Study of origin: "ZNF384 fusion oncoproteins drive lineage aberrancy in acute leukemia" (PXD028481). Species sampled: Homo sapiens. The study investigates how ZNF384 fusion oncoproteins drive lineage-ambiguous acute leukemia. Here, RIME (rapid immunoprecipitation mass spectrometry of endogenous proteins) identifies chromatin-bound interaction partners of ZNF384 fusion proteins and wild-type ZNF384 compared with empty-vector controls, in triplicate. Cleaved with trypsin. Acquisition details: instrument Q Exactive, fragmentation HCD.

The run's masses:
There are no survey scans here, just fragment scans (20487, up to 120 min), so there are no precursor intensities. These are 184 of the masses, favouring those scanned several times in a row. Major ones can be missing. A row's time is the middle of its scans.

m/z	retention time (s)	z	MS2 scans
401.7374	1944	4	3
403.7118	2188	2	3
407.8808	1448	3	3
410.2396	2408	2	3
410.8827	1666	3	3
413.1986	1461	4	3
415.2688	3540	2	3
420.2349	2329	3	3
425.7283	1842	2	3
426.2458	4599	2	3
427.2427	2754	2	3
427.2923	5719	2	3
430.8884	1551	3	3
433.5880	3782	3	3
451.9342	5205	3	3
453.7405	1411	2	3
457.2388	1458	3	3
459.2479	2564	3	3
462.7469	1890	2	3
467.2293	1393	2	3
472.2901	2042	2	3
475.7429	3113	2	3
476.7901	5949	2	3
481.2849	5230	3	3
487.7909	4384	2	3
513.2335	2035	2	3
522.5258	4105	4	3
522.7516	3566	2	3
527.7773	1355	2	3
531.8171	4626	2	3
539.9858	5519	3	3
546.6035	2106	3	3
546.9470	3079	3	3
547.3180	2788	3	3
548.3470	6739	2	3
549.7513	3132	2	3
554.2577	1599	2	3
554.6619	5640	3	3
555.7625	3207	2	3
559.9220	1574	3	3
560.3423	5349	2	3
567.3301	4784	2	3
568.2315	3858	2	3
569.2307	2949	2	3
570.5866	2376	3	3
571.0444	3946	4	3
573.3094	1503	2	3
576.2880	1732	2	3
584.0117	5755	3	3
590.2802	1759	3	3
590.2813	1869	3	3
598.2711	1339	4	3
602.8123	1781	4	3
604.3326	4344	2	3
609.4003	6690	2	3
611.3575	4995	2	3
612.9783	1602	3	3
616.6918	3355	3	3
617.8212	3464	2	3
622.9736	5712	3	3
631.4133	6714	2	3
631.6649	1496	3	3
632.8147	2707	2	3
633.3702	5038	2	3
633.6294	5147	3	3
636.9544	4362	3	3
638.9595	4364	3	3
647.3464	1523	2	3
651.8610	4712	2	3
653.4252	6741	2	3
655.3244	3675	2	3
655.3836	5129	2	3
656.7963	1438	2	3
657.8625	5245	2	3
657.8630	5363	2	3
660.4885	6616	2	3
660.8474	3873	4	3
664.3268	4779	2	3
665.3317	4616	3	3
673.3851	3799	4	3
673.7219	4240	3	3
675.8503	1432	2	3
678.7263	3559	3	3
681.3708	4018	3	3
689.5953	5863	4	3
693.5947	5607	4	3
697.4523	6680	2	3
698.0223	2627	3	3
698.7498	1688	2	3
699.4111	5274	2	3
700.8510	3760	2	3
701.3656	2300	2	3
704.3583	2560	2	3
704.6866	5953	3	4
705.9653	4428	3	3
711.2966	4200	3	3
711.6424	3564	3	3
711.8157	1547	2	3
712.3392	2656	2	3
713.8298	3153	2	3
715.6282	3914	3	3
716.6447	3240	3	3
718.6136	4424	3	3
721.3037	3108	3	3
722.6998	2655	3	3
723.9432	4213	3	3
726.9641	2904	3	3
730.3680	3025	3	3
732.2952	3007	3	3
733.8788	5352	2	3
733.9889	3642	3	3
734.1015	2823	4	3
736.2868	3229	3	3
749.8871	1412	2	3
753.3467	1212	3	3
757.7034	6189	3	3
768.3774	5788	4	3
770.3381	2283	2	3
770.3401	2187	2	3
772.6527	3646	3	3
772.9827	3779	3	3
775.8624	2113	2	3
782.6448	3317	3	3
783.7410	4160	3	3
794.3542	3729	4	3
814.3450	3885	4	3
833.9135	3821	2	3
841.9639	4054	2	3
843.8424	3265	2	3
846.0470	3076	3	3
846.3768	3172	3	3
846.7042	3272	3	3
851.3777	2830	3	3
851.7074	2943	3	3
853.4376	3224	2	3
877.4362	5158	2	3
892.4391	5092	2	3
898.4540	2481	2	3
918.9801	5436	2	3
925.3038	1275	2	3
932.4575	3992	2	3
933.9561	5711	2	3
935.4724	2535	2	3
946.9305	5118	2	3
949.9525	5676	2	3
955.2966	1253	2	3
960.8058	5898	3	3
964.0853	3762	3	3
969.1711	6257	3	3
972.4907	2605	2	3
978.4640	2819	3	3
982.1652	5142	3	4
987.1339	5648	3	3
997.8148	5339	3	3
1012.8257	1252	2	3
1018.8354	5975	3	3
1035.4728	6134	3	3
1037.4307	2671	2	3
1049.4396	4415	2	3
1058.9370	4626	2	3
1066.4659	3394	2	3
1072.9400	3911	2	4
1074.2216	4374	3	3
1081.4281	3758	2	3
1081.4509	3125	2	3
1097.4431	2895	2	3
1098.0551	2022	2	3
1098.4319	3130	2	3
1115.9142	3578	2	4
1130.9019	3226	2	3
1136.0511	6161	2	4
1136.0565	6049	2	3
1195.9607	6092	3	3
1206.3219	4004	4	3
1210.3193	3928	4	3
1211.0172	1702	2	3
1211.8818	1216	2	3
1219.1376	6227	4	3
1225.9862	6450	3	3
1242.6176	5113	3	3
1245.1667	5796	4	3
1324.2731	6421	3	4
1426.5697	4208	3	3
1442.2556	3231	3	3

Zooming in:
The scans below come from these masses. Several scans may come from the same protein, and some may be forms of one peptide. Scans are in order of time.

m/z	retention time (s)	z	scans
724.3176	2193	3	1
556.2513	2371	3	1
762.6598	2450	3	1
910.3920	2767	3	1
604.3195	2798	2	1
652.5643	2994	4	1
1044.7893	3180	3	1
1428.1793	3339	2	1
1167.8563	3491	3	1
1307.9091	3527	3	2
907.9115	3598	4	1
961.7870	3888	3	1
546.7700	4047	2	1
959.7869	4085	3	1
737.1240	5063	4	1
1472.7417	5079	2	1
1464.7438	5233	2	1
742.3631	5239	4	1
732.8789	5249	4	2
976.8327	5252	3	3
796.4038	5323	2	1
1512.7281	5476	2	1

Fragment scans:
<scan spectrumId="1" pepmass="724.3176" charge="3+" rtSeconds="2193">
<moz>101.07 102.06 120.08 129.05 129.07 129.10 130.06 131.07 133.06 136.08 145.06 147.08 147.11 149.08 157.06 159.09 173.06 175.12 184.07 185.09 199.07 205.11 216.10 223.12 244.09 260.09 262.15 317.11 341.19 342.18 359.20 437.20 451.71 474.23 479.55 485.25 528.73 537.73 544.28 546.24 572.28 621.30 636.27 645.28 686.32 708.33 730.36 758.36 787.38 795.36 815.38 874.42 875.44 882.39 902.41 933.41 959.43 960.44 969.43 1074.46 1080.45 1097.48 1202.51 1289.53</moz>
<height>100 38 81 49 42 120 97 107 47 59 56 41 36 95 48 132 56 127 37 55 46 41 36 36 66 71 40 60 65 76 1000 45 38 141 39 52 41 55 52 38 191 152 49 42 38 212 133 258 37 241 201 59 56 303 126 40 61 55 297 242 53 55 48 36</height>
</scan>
Proposed peptides: {"RPSSGSWGSGDQSSSSFDPSR": "confident"}
Protein: Transcription factor E2-alpha (TCF3, P15923)
Ion assignments:
101.07: Q immonium
120.08: F immonium
145.06: internal-SG
159.09: W immonium
173.06: internal-GD
175.12: y1
185.09: internal-PS
216.10: internal-QS
244.09: internal-DQ
260.09: internal-SGD
262.15: y2
317.11: internal-GSGD
341.19: b3
342.18: y3-NH3
359.20: y3
451.71: b9++
474.23: y4
485.25: b5
528.73: b11-H2O++
537.73: b11++
544.28: a6
572.28: b6
621.30: y5
636.27: b13-H2O++
645.28: b13++
708.33: y6
730.36: a7
758.36: b7
795.36: y7
815.38: b8
874.42: a9
882.39: y8
902.41: b9
959.43: b10
969.43: y9
1074.46: b11
1080.45: y10-NH3
1097.48: y10
1202.51: b12

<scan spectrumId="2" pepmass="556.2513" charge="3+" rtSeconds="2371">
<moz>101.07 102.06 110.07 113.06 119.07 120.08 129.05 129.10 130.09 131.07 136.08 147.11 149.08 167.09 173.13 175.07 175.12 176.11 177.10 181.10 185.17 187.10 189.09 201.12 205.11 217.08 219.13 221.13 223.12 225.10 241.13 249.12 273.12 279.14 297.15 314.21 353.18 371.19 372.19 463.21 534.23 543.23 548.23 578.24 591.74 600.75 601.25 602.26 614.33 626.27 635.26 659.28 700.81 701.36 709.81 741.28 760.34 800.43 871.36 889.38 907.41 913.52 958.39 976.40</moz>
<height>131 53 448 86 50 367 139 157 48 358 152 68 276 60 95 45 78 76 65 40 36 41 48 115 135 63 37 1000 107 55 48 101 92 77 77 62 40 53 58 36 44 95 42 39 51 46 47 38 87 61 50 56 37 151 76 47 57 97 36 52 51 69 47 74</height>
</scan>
Proposed peptides: {"TFSEGTHFTESHSSL": "tentative"}
Protein: Transcription factor E2-alpha (TCF3, P15923), if the peptide is right
Ion assignments:
102.06: E immonium
110.07: H immonium
120.08: F immonium
201.12: y2-H2O
219.13: y2
221.13: a2
249.12: b2
700.81: y13-H2O++
709.81: y13++
760.34: b7
889.38: b8-H2O

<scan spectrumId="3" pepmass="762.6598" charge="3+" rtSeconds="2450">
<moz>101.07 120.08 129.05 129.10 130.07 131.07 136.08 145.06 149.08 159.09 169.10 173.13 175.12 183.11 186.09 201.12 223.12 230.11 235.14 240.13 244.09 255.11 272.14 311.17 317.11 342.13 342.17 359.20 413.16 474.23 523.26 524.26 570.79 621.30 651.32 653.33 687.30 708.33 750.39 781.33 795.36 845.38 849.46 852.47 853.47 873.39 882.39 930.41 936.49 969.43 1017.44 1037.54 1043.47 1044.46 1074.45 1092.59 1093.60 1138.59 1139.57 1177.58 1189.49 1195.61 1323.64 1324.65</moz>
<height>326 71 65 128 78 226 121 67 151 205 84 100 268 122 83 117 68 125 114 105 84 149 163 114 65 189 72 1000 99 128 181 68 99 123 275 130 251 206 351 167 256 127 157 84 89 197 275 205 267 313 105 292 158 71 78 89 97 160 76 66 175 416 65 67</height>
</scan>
Relative to scan 1, the neutral mass is about 115.03 Da heavier. The peaks in common include that scan's y1, y3, y4, y5, y6, y7, y8 and y9. Moved by the same mass: scan 1's b6 to 687.30 (b7 here), b7 to 873.39 (b8 here), b8 to 930.41 (b9 here), b9 to 1017.44 (b10 here), b10 to 1074.45 (b11 here).
Proposed peptides: {"DRPSSGSWGSGDQSSSSFDPSR": "confident"}
Protein: Transcription factor E2-alpha (TCF3, P15923)
Ion assignments:
101.07: Q immonium
120.08: F immonium
145.06: internal-SG
159.09: W immonium
175.12: y1
244.09: internal-DQ
255.11: b2-NH3
272.14: b2
317.11: internal-GSGD
342.17: y3-NH3
359.20: y3
474.23: y4
621.30: y5
687.30: b7
708.33: y6
795.36: y7
845.38: a8
873.39: b8
882.39: y8
930.41: b9
969.43: y9
1017.44: b10
1074.45: b11
1189.49: b12

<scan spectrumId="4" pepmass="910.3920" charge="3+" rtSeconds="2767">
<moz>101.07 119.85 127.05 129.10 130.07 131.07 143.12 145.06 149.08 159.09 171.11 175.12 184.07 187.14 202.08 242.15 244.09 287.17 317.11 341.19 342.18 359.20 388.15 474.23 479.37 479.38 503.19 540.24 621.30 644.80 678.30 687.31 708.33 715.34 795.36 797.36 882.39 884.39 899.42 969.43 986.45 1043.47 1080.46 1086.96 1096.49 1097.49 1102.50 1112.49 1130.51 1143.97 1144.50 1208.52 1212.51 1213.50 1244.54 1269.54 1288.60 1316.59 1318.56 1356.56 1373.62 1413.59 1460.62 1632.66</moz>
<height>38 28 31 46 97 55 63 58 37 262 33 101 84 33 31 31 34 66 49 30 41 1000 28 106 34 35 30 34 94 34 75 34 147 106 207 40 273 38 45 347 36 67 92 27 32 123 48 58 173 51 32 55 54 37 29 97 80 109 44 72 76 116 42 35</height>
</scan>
Compared with scan 3, this peptide measures about 443.20 Da heavier. Shared peaks include that scan's y1, y3, y4, y5, y6, y7, y8 and y9. Shifted by that mass: that scan's b2 to 715.34 (b7 here), b7 to 1130.51 (b12 here), b8 to 1316.59 (b13 here), b9 to 1373.62 (b14 here), b10 to 1460.62 (b15 here).
Proposed peptides: {"GSGLEDRPSSGSWGSGDQSSSSFDPSR": "confident"}
Protein: Transcription factor E2-alpha (TCF3, P15923)
Ion assignments:
101.07: Q immonium
127.05: b2-H2O
143.12: internal-GL-CO
145.06: b2
159.09: W immonium
171.11: internal-GL
175.12: y1
184.07: b3-H2O
202.08: b3
244.09: internal-DQ
317.11: internal-GSGD
341.19: y3-H2O
342.18: y3-NH3
359.20: y3
388.15: internal-SGDQ
474.23: y4
540.24: y10-H2O++
621.30: y5
678.30: b14-H2O++
687.31: b14++
708.33: y6
715.34: b7
795.36: y7
882.39: y8
899.42: b9
969.43: y9
986.45: b10
1043.47: b11
1080.46: y10-NH3
1097.49: y10
1102.50: a12
1112.49: b12-H2O
1130.51: b12
1212.51: y11
1269.54: y12
1288.60: a13
1316.59: b13
1356.56: y13
1373.62: b14
1413.59: y14
1460.62: b15

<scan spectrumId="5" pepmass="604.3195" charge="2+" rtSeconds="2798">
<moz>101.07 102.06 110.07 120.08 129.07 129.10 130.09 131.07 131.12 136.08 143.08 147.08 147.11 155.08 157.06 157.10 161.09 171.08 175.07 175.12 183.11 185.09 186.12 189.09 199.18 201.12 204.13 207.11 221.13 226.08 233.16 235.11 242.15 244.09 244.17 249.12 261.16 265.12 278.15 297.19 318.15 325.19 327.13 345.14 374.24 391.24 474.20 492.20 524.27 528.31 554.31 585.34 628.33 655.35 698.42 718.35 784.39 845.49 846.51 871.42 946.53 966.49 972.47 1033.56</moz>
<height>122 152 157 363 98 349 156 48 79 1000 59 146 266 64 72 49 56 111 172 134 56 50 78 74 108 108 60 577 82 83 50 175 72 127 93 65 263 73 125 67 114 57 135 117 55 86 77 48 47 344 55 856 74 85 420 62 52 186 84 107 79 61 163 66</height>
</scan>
Proposed peptides: {"SSSTFLGPGLGGK": "confident"}
Protein: Transcription factor E2-alpha (TCF3, P15923)
Ion assignments:
120.08: F immonium
129.10: y1-H2O
130.09: y1-NH3
147.08: a2
147.11: y1
155.08: internal-GP
157.06: b2-H2O
161.09: internal-ST-CO
171.08: internal-ST-H2O
175.07: b2
186.12: y2-H2O
189.09: internal-ST
204.13: y2
221.13: internal-TF-CO
244.09: b3-H2O
249.12: internal-TF
261.16: y3
325.19: internal-LGPG
345.14: b4-H2O
374.24: y4
492.20: b5-H2O
528.31: y6
585.34: y7
698.42: y8
845.49: y9
946.53: y10
1033.56: y11

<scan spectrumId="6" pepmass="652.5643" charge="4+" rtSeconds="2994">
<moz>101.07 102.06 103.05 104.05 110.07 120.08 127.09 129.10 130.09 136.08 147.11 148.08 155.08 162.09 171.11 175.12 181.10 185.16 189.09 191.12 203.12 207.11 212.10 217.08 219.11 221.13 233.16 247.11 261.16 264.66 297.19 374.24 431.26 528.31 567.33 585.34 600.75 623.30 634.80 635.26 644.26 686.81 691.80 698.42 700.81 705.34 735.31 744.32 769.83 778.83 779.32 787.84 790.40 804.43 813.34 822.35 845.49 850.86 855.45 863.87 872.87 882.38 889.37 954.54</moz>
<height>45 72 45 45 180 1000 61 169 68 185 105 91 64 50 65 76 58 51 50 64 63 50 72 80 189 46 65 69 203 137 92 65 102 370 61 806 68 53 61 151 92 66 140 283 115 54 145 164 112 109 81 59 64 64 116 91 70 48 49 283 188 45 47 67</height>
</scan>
Against scan 5, this peptide measures about 1399.60 Da heavier. Recurring here: that scan's y1, y3, y4, y6, y7, y8 and y9.
Proposed peptides: {"SEGTHFTESHSSLSSSTFLGPGLGGK": "confident"}
Protein: Transcription factor E2-alpha (TCF3, P15923)
Ion assignments:
102.06: E immonium
110.07: H immonium
120.08: F immonium
127.09: internal-GP-CO
129.10: y1-H2O
130.09: y1-NH3
147.11: y1
155.08: internal-GP
171.11: internal-LG
189.09: a2
212.10: internal-GPG
217.08: b2
261.16: y3
264.66: y6++
374.24: y4
431.26: y5
528.31: y6
585.34: y7
600.75: b11++
635.26: b12-H2O++
644.26: b12++
691.80: b13-H2O++
698.42: y8
700.81: b13++
735.31: b14-H2O++
744.32: b14++
778.83: b15-H2O++
787.84: b15++
822.35: b16-H2O++
845.49: y9
872.87: b17-H2O++
889.37: b8

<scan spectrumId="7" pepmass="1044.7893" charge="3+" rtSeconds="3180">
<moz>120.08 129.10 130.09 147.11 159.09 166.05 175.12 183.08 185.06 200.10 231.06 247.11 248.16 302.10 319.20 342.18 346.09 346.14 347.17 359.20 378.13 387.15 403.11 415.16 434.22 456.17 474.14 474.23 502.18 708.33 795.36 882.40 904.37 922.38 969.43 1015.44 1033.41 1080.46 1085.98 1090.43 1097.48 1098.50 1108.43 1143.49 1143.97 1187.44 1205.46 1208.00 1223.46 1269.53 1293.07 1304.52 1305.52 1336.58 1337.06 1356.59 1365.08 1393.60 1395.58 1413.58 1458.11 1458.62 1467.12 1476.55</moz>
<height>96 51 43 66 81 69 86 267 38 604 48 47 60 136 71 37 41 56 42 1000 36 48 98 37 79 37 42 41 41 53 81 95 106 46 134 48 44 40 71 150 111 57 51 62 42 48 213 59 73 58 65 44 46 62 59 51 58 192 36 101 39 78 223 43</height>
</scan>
Against scan 4, this peptide measures about 403.19 Da heavier. Shared peaks include scan 4's y6, y7, y8, y9, y10, y12, y13 and y14.
Proposed peptides: {"AQFGGSGLEDRPSSGSWGSGDQSSSSFDPSR": "confident"}
Protein: Transcription factor E2-alpha (TCF3, P15923)
Ion assignments:
120.08: F immonium
159.09: W immonium
175.12: y1
183.08: b2-NH3
200.10: b2
342.18: y3-NH3
347.17: b3
359.20: y3
474.23: y4
708.33: y6
795.36: y7
882.40: y8
969.43: y9
1080.46: y10-NH3
1085.98: y21++
1097.48: y10
1143.49: y22++
1208.00: y23++
1269.53: y12
1293.07: y25++
1336.58: y26++
1356.59: y13
1365.08: y27++
1393.60: y28++
1395.58: y14-H2O
1413.58: y14
1458.11: y29-H2O++
1458.62: y29-NH3++
1467.12: y29++

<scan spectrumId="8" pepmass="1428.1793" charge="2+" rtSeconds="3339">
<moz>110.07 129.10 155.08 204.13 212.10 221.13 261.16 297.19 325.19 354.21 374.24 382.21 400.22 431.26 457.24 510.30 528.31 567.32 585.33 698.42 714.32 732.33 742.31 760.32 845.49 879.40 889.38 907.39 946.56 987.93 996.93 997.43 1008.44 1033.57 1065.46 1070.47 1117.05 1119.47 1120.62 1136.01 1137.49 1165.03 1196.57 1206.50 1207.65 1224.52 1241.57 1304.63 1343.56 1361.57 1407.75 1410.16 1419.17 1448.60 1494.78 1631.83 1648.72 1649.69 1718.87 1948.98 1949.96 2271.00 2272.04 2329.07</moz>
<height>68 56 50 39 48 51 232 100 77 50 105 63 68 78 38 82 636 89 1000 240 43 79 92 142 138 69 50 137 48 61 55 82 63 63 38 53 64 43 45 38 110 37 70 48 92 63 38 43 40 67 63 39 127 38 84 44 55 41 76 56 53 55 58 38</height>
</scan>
Compared with scan 6, this peptide measures about 248.12 Da heavier. The peaks in common include that scan's y3, y4, y5, y6, y7, y8 and y9. Moved by the same mass: scan 6's b8 to 1137.49 (b10 here).
Proposed peptides: {"TFSEGTHFTESHSSLSSSTFLGPGLGGK": "confident"}
Protein: Transcription factor E2-alpha (TCF3, P15923)
Ion assignments:
110.07: H immonium
129.10: y1-H2O
155.08: internal-GP
204.13: y2
212.10: internal-GPG
221.13: a2
261.16: y3
325.19: internal-LGPG
374.24: y4
382.21: internal-PGLGG
431.26: y5
528.31: y6
585.33: y7
698.42: y8
732.33: a7
742.31: b7-H2O
760.32: b7
845.49: y9
879.40: a8
889.38: b8-H2O
907.39: b8
996.93: b19-H2O++
997.43: b19-H2O++ iso1
1008.44: b9
1033.57: y11
1070.47: b20-H2O++
1117.05: y22++
1119.47: b10-H2O
1136.01: b21++
1137.49: b10
1206.50: b11-H2O
1224.52: b11
1241.57: b24++
1343.56: b12-H2O
1361.57: b12
1407.75: y15
1419.17: prec-H2O++
1448.60: b13
1494.78: y16
1631.83: y17
1648.72: b15
1718.87: y18
2271.00: b21

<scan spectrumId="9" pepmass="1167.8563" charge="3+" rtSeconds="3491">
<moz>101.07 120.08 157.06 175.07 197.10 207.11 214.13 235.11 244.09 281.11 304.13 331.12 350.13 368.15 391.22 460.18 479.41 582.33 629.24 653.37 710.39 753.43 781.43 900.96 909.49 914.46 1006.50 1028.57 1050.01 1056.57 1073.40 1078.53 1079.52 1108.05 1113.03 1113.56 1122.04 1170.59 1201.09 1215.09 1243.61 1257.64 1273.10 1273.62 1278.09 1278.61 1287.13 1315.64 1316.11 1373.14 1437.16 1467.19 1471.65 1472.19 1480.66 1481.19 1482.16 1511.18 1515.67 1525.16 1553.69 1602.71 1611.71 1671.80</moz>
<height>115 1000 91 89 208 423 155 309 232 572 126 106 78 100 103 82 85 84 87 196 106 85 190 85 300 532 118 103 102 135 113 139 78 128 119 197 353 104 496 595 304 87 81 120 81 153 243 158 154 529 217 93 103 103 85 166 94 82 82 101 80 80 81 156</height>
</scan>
Proposed peptides: {"GRPASLAGAQFGGSGLEDRPSSGSWGSGDQSSSSFD": "confident"}
Protein: Transcription factor E2-alpha (TCF3, P15923)
Ion assignments:
101.07: Q immonium
120.08: F immonium
157.06: internal-SS-H2O
175.07: internal-SS
197.10: b2-NH3
207.11: internal-SF-CO
214.13: b2
235.11: internal-SF
244.09: internal-DQ
281.11: y2
331.12: internal-DQS
350.13: y3-H2O
368.15: y3
391.22: b9++
582.33: b6
629.24: y6
653.37: b7
710.39: b8
781.43: b9
909.49: b10
914.46: b19++
1006.50: b21++
1028.57: a11
1050.01: b22++
1056.57: b11
1073.40: y11
1078.53: b23++
1113.03: b24-H2O++
1122.04: b24++
1170.59: b13
1215.09: b25++
1243.61: b26++
1257.64: b14
1278.09: b27-H2O++
1278.61: b27-NH3++
1287.13: b27++
1315.64: b28++
1373.14: b29++
1437.16: b30++
1471.65: b31-H2O++
1472.19: b31-NH3++
1480.66: b31++
1515.67: b32-NH3++
1602.71: b34-NH3++
1671.80: b18

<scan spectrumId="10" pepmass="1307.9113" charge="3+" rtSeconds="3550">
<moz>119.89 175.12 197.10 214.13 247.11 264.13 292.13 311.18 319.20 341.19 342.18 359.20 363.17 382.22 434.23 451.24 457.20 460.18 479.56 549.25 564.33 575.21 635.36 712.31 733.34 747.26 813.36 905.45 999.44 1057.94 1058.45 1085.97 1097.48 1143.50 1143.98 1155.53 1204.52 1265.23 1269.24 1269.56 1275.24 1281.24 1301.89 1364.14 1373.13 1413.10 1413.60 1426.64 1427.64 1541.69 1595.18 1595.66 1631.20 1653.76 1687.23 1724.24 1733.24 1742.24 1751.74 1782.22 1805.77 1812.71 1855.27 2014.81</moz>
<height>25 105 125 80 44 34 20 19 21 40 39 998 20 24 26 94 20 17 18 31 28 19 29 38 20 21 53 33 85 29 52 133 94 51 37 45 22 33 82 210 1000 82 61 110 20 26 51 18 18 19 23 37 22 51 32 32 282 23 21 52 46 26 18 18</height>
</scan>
Against scan 7, this peptide measures about 789.37 Da heavier. Shared peaks include scan 7's y1, y3, y10, y14, y21++ and y22++.
Proposed peptides: {"GRPAS(+79.97)LAGAQFGGSGLEDRPSSGSWGSGDQSSSSFDPSR": "fairly confident"}
Protein: Transcription factor E2-alpha (TCF3, P15923)
Ion assignments:
175.12: y1
197.10: b2-NH3
214.13: b2
311.18: b3
341.19: y3-H2O
342.18: y3-NH3
359.20: y3
382.22: b4
451.24: b5-H3PO4
457.20: y4-NH3
549.25: y10++
564.33: b6-H3PO4
635.36: b7-H3PO4
733.34: b7
905.45: b19-H3PO4++
1085.97: y21++
1097.48: y10
1143.50: y22++
1275.24: prec-H3PO4+++
1301.89: prec-H2O+++
1364.14: b29-H3PO4++
1413.10: b29++
1413.60: y14
1595.18: y32++
1687.23: y34++
1733.24: b36-H3PO4++
1751.74: b18
1805.77: y37-H3PO4++
1812.71: y18-H2O
2014.81: y20

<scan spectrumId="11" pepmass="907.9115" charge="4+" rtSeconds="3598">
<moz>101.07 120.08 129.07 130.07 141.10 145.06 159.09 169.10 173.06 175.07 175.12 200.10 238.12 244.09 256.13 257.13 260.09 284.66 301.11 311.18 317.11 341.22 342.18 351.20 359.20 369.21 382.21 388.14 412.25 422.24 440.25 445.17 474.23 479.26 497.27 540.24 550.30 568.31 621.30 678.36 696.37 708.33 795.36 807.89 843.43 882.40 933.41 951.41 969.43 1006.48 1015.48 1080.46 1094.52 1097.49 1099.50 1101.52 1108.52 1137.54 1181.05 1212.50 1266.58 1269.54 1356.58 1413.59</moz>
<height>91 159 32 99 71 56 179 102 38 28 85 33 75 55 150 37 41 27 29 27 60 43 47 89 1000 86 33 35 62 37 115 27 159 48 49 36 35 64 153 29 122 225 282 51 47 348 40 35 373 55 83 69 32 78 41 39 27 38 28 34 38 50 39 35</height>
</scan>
Compared with scan 7, the neutral mass is about 496.27 Da heavier. Shared peaks include that scan's y4, y6, y7, y8, y9, y10, y12 and y14. Moved by the same mass: that scan's b2 to 696.37 (b8 here), b3 to 843.43 (b9 here).
Proposed peptides: {"PASLAGAQFGGSGLEDRPSSGSWGSGDQSSSSFDPSR": "confident"}
Protein: Transcription factor E2-alpha (TCF3, P15923)
Ion assignments:
101.07: Q immonium
120.08: F immonium
129.07: internal-AG
141.10: a2
145.06: internal-GS
159.09: W immonium
169.10: b2
173.06: internal-GD
175.07: internal-SS
175.12: y1
200.10: internal-AQ
238.12: b3-H2O
244.09: internal-DQ
256.13: b3
257.13: internal-GAQ
260.09: internal-SGD
301.11: internal-GDQ
317.11: internal-GSGD
342.18: y3-NH3
351.20: b4-H2O
359.20: y3
369.21: b4
388.14: internal-SGDQ
412.25: a5
422.24: b5-H2O
440.25: b5
474.23: y4
479.26: b6-H2O
497.27: b6
540.24: y10-H2O++
550.30: b7-H2O
568.31: b7
621.30: y5
678.36: b8-H2O
696.37: b8
708.33: y6
795.36: y7
807.89: b17++
843.43: b9
882.40: y8
951.41: y9-H2O
969.43: y9
1006.48: b22-H2O++
1015.48: b22++
1080.46: y10-NH3
1097.49: y10
1101.52: b13
1108.52: b23++
1212.50: y11
1266.58: b27++
1269.54: y12
1413.59: y14

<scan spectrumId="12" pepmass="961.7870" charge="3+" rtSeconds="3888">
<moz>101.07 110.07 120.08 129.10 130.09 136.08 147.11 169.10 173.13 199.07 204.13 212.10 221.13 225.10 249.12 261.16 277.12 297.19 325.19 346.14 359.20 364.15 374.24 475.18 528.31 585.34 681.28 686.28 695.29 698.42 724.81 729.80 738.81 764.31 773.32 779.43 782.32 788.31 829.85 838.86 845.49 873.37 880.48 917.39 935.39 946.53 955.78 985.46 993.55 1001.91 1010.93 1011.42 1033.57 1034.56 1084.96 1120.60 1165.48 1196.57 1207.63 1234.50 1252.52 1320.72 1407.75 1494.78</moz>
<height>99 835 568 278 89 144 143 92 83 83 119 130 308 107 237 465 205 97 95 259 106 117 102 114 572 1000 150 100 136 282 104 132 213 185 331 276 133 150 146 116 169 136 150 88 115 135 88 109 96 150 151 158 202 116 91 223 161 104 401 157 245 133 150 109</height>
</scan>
Compared with scan 8, this peptide measures about 28.00 Da heavier. Shared peaks include scan 8's y4, y6, y7, y8, y9, y11, y15 and y16. Moved by the same mass: that scan's b7 to 788.31, b8 to 935.39, b10 to 1165.48, b11 to 1252.52.
Proposed peptides: {"(+27.99)-TFSEGTHFTESHSSLSSSTFLGPGLGGK": "leaning", "T(+27.99)FSEGTHFTESHSSLSSSTFLGPGLGGK": "doubtful"}
The doubt is over which residue is modified.
Protein: Transcription factor E2-alpha (TCF3, P15923)
Ion assignments, assuming the first:
110.07: H immonium
120.08: F immonium
129.10: y1-H2O
130.09: y1-NH3
147.11: y1
204.13: y2
212.10: internal-GPG
225.10: internal-SH
249.12: a2
261.16: y3
277.12: b2
325.19: internal-LGPG
346.14: b3-H2O
364.15: b3
374.24: y4
475.18: b4-H2O
528.31: y6
585.34: y7
686.28: b12-H2O++
695.29: b12++
698.42: y8
729.80: b13-H2O++
738.81: b13++
773.32: b14-H2O++
782.32: b14++
788.31: b7
829.85: b15-H2O++
838.86: b15++
845.49: y9
873.37: b16-H2O++
917.39: b8-H2O
935.39: b8
946.53: y10
955.78: prec-H2O+++
1010.93: b19-H2O++
1033.57: y11
1120.60: y12
1165.48: b10
1207.63: y13
1234.50: b11-H2O
1252.52: b11
1320.72: y14
1407.75: y15
1494.78: y16

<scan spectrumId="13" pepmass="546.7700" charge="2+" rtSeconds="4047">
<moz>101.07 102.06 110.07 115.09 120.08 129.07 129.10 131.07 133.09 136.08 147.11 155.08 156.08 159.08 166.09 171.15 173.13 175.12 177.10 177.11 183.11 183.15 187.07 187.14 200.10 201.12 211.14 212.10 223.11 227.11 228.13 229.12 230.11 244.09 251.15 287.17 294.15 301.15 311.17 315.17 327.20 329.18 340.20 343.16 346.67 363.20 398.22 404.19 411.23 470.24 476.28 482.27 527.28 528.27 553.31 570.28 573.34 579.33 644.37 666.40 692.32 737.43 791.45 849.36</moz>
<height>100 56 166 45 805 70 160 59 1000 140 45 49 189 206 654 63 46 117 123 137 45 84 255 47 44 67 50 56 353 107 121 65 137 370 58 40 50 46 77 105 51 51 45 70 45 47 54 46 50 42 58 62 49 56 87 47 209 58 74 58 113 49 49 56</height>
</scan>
Proposed peptides: {"DAGVGGLTQAGF": "confident"}
Protein: Transcription factor E2-alpha (TCF3, P15923)
Ion assignments:
101.07: Q immonium
120.08: F immonium
159.08: a2
166.09: y1
187.07: b2
223.11: y2
228.13: internal-AGV
244.09: b3
294.15: y3
301.15: internal-TQA
315.17: a4
327.20: internal-VGGL
329.18: internal-GGLT
343.16: b4
404.19: y4-H2O
570.28: b7

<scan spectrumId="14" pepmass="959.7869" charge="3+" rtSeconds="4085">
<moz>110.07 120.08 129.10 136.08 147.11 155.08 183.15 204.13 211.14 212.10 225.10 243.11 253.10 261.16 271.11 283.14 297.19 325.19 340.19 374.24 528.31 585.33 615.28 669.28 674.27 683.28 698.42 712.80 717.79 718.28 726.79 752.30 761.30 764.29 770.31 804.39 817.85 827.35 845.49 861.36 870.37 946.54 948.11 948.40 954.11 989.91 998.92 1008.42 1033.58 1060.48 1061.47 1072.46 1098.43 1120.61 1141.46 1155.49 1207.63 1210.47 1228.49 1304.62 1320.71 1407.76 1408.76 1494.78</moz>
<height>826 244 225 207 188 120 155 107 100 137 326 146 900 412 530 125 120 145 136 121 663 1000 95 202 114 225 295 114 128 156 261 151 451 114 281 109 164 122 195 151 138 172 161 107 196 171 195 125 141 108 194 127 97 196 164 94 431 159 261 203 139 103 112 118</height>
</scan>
Relative to scan 8, the neutral mass is about 21.99 Da heavier. The peaks in common include that scan's y4, y6, y7, y8, y9, y11, y15 and y16.
Proposed peptides: {"TFSEGTHFTESHSSLSSSTFLGPGLGGK, carrying a sodium ion in place of a proton (+21.982 Da) at an undetermined site": "fairly confident"}
Protein: Transcription factor E2-alpha (TCF3, P15923)
Ion assignments:
110.07: H immonium
120.08: F immonium
129.10: y1-H2O
147.11: y1
155.08: internal-GP
204.13: y2
212.10: internal-GPG
261.16: y3
325.19: internal-LGPG
374.24: y4
528.31: y6
585.33: y7
683.28: b12-H2O++
698.42: y8
726.79: b13-H2O++
764.29: b7-H2O
770.31: b14-H2O++
845.49: y9
870.37: b16-H2O++
946.54: y10
954.11: prec-NH3+++
1033.58: y11
1120.61: y12
1141.46: b10-H2O
1207.63: y13
1228.49: b11-H2O
1320.71: y14
1407.76: y15
1408.76: y15 iso1
1494.78: y16

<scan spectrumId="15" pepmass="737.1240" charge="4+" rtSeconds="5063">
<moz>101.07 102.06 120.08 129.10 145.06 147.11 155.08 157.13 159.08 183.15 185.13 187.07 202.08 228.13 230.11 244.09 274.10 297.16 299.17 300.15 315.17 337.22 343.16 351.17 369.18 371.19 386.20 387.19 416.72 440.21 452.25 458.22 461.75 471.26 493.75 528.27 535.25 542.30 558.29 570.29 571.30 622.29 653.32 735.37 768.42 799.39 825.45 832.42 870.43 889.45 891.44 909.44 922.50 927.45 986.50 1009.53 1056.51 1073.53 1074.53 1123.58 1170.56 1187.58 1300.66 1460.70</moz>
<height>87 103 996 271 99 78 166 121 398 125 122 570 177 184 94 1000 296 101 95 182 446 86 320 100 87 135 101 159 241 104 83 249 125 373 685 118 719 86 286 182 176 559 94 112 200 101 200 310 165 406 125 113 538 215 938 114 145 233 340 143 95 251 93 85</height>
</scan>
Proposed peptides: {"DAGVGGLTQAGFLSGELALNSPGPLSPSGM(+15.99)K picked at isotope +1": "confident"}
Protein: Transcription factor E2-alpha (TCF3, P15923)
Ion assignments:
101.07: Q immonium
102.06: E immonium
120.08: F immonium
129.10: y1-H2O
145.06: internal-SG
147.11: y1
155.08: internal-PG
157.13: internal-LA-CO
159.08: a2
185.13: internal-LA
187.07: b2
202.08: internal-NS
228.13: internal-LN
230.11: internal-TQ
244.09: b3
274.10: internal-SGE
299.17: internal-ALN
300.15: internal-GEL
315.17: a4
343.16: b4
351.17: y3
371.19: internal-GELA
386.20: internal-ALNS
387.19: internal-LSGE
416.72: y8++
452.25: internal-PGPLS
461.75: y10-CH4SO++
471.26: y5-CH4SO
493.75: y10++
535.25: y5
542.30: a7
558.29: y6-CH4SO
570.29: b7
622.29: y6
653.32: b8-H2O
735.37: y7
768.42: y8-CH4SO
799.39: b9
825.45: y9-CH4SO
832.42: y8
870.43: b10
889.45: y9
909.44: b11-H2O
922.50: y10-CH4SO
927.45: b11
986.50: y10
1009.53: y11-CH4SO
1056.51: b12-H2O
1073.53: y11
1074.53: b12
1123.58: y12-CH4SO
1187.58: y12
1300.66: y13
1460.70: b16

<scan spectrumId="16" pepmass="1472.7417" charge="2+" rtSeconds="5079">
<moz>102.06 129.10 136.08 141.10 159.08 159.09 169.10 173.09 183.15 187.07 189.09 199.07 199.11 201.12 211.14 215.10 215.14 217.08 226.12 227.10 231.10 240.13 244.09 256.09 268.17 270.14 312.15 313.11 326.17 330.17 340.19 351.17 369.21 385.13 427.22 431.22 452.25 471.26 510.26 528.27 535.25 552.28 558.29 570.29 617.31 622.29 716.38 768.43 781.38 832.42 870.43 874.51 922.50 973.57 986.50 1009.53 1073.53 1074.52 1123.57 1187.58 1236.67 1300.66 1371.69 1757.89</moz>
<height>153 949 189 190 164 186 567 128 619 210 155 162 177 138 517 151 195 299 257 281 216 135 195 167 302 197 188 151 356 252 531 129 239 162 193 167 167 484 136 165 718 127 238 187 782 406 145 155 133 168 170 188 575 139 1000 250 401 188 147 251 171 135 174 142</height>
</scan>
Relative to scan 13, the neutral mass is about 1851.94 Da heavier. Shared peaks include that scan's b2, b3 and b7.
Proposed peptides: {"DAGVGGLTQAGFLSGELALNSPGPLSPSGM(+15.99)K": "confident"}
Protein: Transcription factor E2-alpha (TCF3, P15923)
Ion assignments:
102.06: E immonium
129.10: y1-H2O
159.08: a2
187.07: b2
244.09: b3
268.17: internal-GPL
351.17: y3
471.26: y5-CH4SO
535.25: y5
552.28: b7-H2O
558.29: y6-CH4SO
570.29: b7
622.29: y6
768.43: y8-CH4SO
781.38: b9-H2O
832.42: y8
870.43: b10
922.50: y10-CH4SO
986.50: y10
1009.53: y11-CH4SO
1073.53: y11
1074.52: b12
1123.57: y12-CH4SO
1187.58: y12
1300.66: y13
1371.69: y14
1757.89: b19

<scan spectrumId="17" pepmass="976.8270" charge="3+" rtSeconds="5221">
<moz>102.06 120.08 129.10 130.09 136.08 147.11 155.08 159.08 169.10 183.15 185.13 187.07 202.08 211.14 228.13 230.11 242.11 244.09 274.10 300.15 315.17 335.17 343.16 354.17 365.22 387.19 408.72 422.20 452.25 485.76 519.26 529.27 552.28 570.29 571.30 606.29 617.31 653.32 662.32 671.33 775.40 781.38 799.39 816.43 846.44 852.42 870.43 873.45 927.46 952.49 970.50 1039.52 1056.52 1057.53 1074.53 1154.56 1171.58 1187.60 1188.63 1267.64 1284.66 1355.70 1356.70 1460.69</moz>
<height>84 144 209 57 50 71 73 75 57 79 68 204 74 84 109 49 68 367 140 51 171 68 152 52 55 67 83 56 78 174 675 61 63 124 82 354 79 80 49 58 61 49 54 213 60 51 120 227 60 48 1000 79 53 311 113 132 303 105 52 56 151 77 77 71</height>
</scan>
Against scan 16, this peptide measures about 16.01 Da lighter. Recurring here: that scan's b2, b3, b7, b10 and b12. Moved by the same mass: scan 16's y6 to 606.29, y8 to 816.43, y10 to 970.50, y11 to 1057.53, y12 to 1171.58.
Proposed peptides: {"DAGVGGLTQAGFLSGELALNSPGPLSPSGMK": "confident"}
Protein: Transcription factor E2-alpha (TCF3, P15923)
Ion assignments:
102.06: E immonium
120.08: F immonium
129.10: y1-H2O
130.09: y1-NH3
147.11: y1
155.08: internal-PG
159.08: a2
183.15: internal-PL-CO
185.13: internal-LA
187.07: b2
202.08: internal-NS
211.14: internal-PL
228.13: internal-LN
230.11: internal-TQ
242.11: internal-SPG
244.09: b3
274.10: internal-SGE
300.15: internal-GEL
315.17: a4
335.17: y3
343.16: b4
365.22: internal-PGPL
387.19: internal-LSGE
408.72: y8++
422.20: y4
452.25: internal-PGPLS
485.76: y10++
519.26: y5
529.27: y11++
552.28: b7-H2O
570.29: b7
606.29: y6
653.32: b8-H2O
671.33: b8
781.38: b9-H2O
799.39: b9
816.43: y8
852.42: b10-H2O
870.43: b10
873.45: y9
927.46: b11
952.49: y10-H2O
970.50: y10
1039.52: y11-H2O
1056.52: b12-H2O
1057.53: y11
1074.53: b12
1154.56: y12-NH3
1171.58: y12
1187.60: b13
1267.64: y13-NH3
1284.66: y13
1355.70: y14
1356.70: y14 iso1
1460.69: b16

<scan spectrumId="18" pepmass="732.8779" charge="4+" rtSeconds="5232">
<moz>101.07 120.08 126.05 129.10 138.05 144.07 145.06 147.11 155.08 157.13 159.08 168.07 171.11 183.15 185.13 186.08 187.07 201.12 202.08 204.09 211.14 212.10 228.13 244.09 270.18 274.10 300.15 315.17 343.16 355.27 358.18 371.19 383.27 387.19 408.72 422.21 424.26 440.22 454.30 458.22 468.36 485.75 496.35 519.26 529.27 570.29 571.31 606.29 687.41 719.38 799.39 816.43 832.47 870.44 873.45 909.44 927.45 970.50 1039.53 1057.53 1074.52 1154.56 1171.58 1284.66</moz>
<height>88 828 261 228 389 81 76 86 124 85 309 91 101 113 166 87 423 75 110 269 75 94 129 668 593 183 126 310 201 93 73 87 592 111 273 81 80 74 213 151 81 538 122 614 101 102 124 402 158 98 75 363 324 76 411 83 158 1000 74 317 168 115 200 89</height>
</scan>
The same neutral mass as scan 17, in a different charge state and at about the same time. The peaks in common include that scan's y8++, y9, y10, y10++, y11, y11++, y12 and y13.
Proposed peptides: {"DAGVGGLTQAGFLSGELALNSPGPLSPSGMK": "confident"}
Protein: Transcription factor E2-alpha (TCF3, P15923)
Ion assignments:
101.07: Q immonium
120.08: F immonium
129.10: y1-H2O
145.06: internal-SG
147.11: y1
155.08: internal-PG
157.13: internal-LA-CO
159.08: a2
171.11: internal-GL
183.15: internal-PL-CO
185.13: internal-LA
187.07: b2
201.12: internal-LS
202.08: internal-NS
211.14: internal-PL
228.13: internal-LN
244.09: b3
274.10: internal-SGE
300.15: internal-GEL
315.17: a4
343.16: b4
371.19: internal-GELA
387.19: internal-LSGE
408.72: y8++
422.21: y4
485.75: y10++
519.26: y5
529.27: y11++
570.29: b7
606.29: y6
719.38: y7
799.39: b9
816.43: y8
870.44: b10
873.45: y9
909.44: b11-H2O
927.45: b11
970.50: y10
1039.53: y11-H2O
1057.53: y11
1074.52: b12
1171.58: y12
1284.66: y13

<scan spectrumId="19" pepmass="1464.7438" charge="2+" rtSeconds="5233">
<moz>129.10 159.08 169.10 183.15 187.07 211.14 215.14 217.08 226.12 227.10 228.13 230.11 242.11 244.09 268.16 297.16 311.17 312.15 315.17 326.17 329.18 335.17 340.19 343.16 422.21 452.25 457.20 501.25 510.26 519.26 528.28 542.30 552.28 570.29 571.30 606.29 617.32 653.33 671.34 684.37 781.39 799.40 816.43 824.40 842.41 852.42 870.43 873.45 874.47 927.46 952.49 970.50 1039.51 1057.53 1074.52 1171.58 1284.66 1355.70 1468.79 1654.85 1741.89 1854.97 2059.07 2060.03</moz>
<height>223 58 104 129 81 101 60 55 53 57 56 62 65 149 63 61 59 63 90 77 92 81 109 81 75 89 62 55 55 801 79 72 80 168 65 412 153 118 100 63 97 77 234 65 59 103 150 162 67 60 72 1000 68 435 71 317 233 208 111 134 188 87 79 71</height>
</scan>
The same neutral mass as scan 18, in a different charge state and at about the same time. Shared peaks include scan 18's y5, y6, y8, y9, y10, y11, y12 and y13.
Proposed peptides: {"DAGVGGLTQAGFLSGELALNSPGPLSPSGMK": "confident"}
Protein: Transcription factor E2-alpha (TCF3, P15923)
Ion assignments:
129.10: y1-H2O
159.08: a2
183.15: internal-PL-CO
187.07: b2
211.14: internal-PL
215.14: internal-LT
228.13: internal-LN
230.11: internal-TQ
242.11: internal-SPG
244.09: b3
268.16: internal-GPL
315.17: a4
329.18: internal-GGLT
335.17: y3
343.16: b4
422.21: y4
452.25: internal-PGPLS
457.20: b6
501.25: y5-H2O
519.26: y5
542.30: a7
552.28: b7-H2O
570.29: b7
606.29: y6
653.33: b8-H2O
671.34: b8
781.39: b9-H2O
799.40: b9
816.43: y8
852.42: b10-H2O
870.43: b10
873.45: y9
927.46: b11
952.49: y10-H2O
970.50: y10
1057.53: y11
1074.52: b12
1171.58: y12
1284.66: y13
1355.70: y14
1468.79: y15
1654.85: y17
1741.89: y18
1854.97: y19
2059.07: y21

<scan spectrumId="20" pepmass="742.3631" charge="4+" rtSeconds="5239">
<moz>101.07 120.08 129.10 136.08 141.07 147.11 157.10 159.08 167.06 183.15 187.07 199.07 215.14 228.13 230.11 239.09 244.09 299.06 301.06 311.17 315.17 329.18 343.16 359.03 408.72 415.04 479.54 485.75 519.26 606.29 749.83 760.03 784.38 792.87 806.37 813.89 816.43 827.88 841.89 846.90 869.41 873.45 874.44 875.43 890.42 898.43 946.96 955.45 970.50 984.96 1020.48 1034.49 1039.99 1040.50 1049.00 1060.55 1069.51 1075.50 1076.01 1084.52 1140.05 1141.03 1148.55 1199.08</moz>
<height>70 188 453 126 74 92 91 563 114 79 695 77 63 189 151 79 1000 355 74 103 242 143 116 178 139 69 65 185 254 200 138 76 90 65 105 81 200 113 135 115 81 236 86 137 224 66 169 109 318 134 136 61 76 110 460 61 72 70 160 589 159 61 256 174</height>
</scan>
Compared with scan 18, this peptide measures about 37.94 Da heavier. The peaks in common include scan 18's y1, y5, y6, y8, y8++, y9, y10 and y10++.
Proposed peptides: {"DAGVGGLTQAGFLSGELALNSPGPLSPSGMK and a calcium ion in place of two protons (+37.947 Da), position not fixed by the fragments": "fairly confident"}
Protein: Transcription factor E2-alpha (TCF3, P15923)
Ion assignments:
101.07: Q immonium
120.08: F immonium
129.10: y1-H2O
147.11: y1
157.10: internal-GV
159.08: a2
187.07: b2
215.14: internal-LT
228.13: internal-LN
230.11: internal-TQ
244.09: b3
315.17: a4
329.18: internal-GGLT
343.16: b4
408.72: y8++
485.75: y10++
519.26: y5
606.29: y6
816.43: y8
846.90: y17++
873.45: y9
890.42: y18++
946.96: y19++
970.50: y10
1039.99: y21-H2O++
1040.50: y21-H2O++ iso1
1049.00: y21++
1076.01: y22-NH3++
1084.52: y22++
1140.05: y23-NH3++
1148.55: y23++
1199.08: y24++

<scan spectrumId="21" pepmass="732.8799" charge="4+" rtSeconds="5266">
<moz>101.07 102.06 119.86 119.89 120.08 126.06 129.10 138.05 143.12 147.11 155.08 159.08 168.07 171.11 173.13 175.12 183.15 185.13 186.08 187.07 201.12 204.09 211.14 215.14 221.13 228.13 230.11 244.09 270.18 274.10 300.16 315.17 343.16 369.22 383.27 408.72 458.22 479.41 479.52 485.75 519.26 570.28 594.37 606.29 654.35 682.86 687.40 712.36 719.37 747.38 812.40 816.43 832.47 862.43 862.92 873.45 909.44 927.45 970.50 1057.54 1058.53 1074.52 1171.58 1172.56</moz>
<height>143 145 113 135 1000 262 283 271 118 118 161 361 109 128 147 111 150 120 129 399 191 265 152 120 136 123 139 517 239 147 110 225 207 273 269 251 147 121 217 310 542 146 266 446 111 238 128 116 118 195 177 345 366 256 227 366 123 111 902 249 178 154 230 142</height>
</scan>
The same precursor as scan 18. The peaks in common include scan 18's y7, y8, y8++, y9, y10, y10++, y11 and y12.
Proposed peptides: {"DAGVGGLTQAGFLSGELALNSPGPLSPSGMK": "confident"}
Protein: Transcription factor E2-alpha (TCF3, P15923)
Ion assignments:
101.07: Q immonium
102.06: E immonium
120.08: F immonium
129.10: y1-H2O
143.12: internal-GL-CO
147.11: y1
155.08: internal-PG
159.08: a2
171.11: internal-GL
173.13: internal-LS-CO
183.15: internal-PL-CO
185.13: internal-LA
187.07: b2
201.12: internal-LS
211.14: internal-PL
215.14: internal-LT
228.13: internal-LN
230.11: internal-TQ
244.09: b3
274.10: internal-SGE
300.16: internal-GEL
315.17: a4
343.16: b4
408.72: y8++
485.75: y10++
519.26: y5
570.28: b7
606.29: y6
719.37: y7
816.43: y8
862.43: y18-H2O++
873.45: y9
909.44: b11-H2O
927.45: b11
970.50: y10
1057.54: y11
1074.52: b12
1171.58: y12

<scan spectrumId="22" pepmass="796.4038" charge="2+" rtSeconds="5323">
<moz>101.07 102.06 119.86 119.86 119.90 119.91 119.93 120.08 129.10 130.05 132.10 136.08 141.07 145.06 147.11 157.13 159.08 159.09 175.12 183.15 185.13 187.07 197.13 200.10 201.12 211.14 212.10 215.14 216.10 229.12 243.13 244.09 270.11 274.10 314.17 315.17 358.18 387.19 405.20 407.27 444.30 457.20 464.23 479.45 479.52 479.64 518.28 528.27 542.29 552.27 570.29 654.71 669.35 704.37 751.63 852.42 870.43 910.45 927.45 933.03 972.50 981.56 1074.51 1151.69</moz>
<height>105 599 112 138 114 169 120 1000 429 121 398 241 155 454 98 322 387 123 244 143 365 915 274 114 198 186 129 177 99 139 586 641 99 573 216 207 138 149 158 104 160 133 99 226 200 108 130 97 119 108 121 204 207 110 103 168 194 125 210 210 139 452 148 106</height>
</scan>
Relative to scan 13, the neutral mass is about 499.27 Da heavier. Recurring here: scan 13's b2, b3 and b7.
Proposed peptides: {"DAGVGGLTQAGFLSGEL": "confident"}
Protein: Transcription factor E2-alpha (TCF3, P15923)
Ion assignments:
101.07: Q immonium
102.06: E immonium
120.08: F immonium
132.10: y1
159.08: a2
187.07: b2
216.10: a3
243.13: y2-H2O
244.09: b3
274.10: internal-SGE
387.19: y4-H2O
405.20: y4
457.20: b6
518.28: y5
542.29: a7
552.27: b7-H2O
570.29: b7
704.37: y7-H2O
852.42: b10-H2O
870.43: b10
927.45: b11
1074.51: b12

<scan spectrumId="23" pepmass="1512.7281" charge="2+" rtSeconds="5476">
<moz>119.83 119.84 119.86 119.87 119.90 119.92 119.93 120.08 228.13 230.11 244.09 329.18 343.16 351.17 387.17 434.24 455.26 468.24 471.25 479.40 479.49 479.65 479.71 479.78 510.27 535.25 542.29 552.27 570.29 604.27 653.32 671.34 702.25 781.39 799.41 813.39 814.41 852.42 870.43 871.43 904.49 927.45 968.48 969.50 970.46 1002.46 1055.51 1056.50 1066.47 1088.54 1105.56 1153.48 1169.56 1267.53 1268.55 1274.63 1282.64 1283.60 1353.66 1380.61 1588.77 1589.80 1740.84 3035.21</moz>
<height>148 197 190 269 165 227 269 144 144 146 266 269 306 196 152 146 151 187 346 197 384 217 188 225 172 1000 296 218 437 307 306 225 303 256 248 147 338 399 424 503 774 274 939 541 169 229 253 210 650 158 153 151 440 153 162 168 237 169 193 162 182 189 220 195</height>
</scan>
Compared with scan 16, the neutral mass is about 79.97 Da heavier. The peaks in common include that scan's b3, b7, b10, y3 and y5. Shifted by that mass: that scan's y6 to 702.25, y10 to 1066.47, y11 to 1153.48, y12 to 1267.53, y13 to 1380.61.
Proposed peptides: {"DAGVGGLTQAGFLSGELALNSPGPLS(+79.97)PSGM(+15.99)K": "confident"}
Protein: Transcription factor E2-alpha (TCF3, P15923)
Ion assignments:
120.08: F immonium
228.13: internal-LN
230.11: internal-TQ
244.09: b3
329.18: internal-GGLT
343.16: b4
351.17: y3
471.25: y5-CH4SO
535.25: y5
542.29: a7
552.27: b7-H2O
570.29: b7
604.27: y6-H3PO4
653.32: b8-H2O
671.34: b8
702.25: y6
781.39: b9-H2O
799.41: b9
814.41: y8-H3PO4
852.42: b10-H2O
870.43: b10
871.43: y9-H3PO4
927.45: b11
968.48: y10-H3PO4
1002.46: y10-CH4SO
1055.51: y11-H3PO4
1056.50: b12-H2O
1066.47: y10
1153.48: y11
1169.56: y12-H3PO4
1267.53: y12
1274.63: b14
1282.64: y13-H3PO4
1353.66: y14-H3PO4
1380.61: y13

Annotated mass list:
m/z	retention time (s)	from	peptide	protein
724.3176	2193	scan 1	RPSSGSWGSGDQSSSSFDPSR	TCF3
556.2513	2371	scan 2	TFSEGTHFTESHSSL (only a guess)	TCF3, if the peptide is right
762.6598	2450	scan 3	DRPSSGSWGSGDQSSSSFDPSR	TCF3
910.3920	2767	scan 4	GSGLEDRPSSGSWGSGDQSSSSFDPSR	TCF3
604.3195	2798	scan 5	SSSTFLGPGLGGK	TCF3
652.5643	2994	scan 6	SEGTHFTESHSSLSSSTFLGPGLGGK	TCF3
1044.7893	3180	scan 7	AQFGGSGLEDRPSSGSWGSGDQSSSSFDPSR	TCF3
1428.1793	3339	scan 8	TFSEGTHFTESHSSLSSSTFLGPGLGGK	TCF3
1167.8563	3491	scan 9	GRPASLAGAQFGGSGLEDRPSSGSWGSGDQSSSSFD	TCF3
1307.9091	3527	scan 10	GRPAS(+79.97)LAGAQFGGSGLEDRPSSGSWGSGDQSSSSFDPSR	TCF3
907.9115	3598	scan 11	PASLAGAQFGGSGLEDRPSSGSWGSGDQSSSSFDPSR	TCF3
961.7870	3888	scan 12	(+27.99)-TFSEGTHFTESHSSLSSSTFLGPGLGGK (site uncertain)	TCF3
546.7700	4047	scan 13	DAGVGGLTQAGF	TCF3
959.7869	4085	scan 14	TFSEGTHFTESHSSLSSSTFLGPGLGGK and a sodium ion in place of a proton (+21.982 Da), position not fixed by the fragments	TCF3
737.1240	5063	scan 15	DAGVGGLTQAGFLSGELALNSPGPLSPSGM(+15.99)K picked at isotope +1	TCF3
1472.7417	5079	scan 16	DAGVGGLTQAGFLSGELALNSPGPLSPSGM(+15.99)K	TCF3
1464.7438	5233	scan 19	DAGVGGLTQAGFLSGELALNSPGPLSPSGMK	TCF3
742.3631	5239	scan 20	DAGVGGLTQAGFLSGELALNSPGPLSPSGMK and a calcium ion in place of two protons (+37.947 Da), position not fixed by the fragments	TCF3
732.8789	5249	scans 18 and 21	DAGVGGLTQAGFLSGELALNSPGPLSPSGMK	TCF3
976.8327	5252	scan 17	DAGVGGLTQAGFLSGELALNSPGPLSPSGMK	TCF3
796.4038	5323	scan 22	DAGVGGLTQAGFLSGEL	TCF3
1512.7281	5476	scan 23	DAGVGGLTQAGFLSGELALNSPGPLS(+79.97)PSGM(+15.99)K	TCF3

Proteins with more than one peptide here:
- Scans 1, 3, 4, 5, 6, 7, 8, 9, 10, 11, 12, 13, 14, 15, 16, 17, 18, 19, 20, 21, 22 and 23: 13 peptides of Transcription factor E2-alpha (TCF3, P15923). These scans cover residues 35-101 and 114-144 of its 654 residues. Scan 2 may belong here too.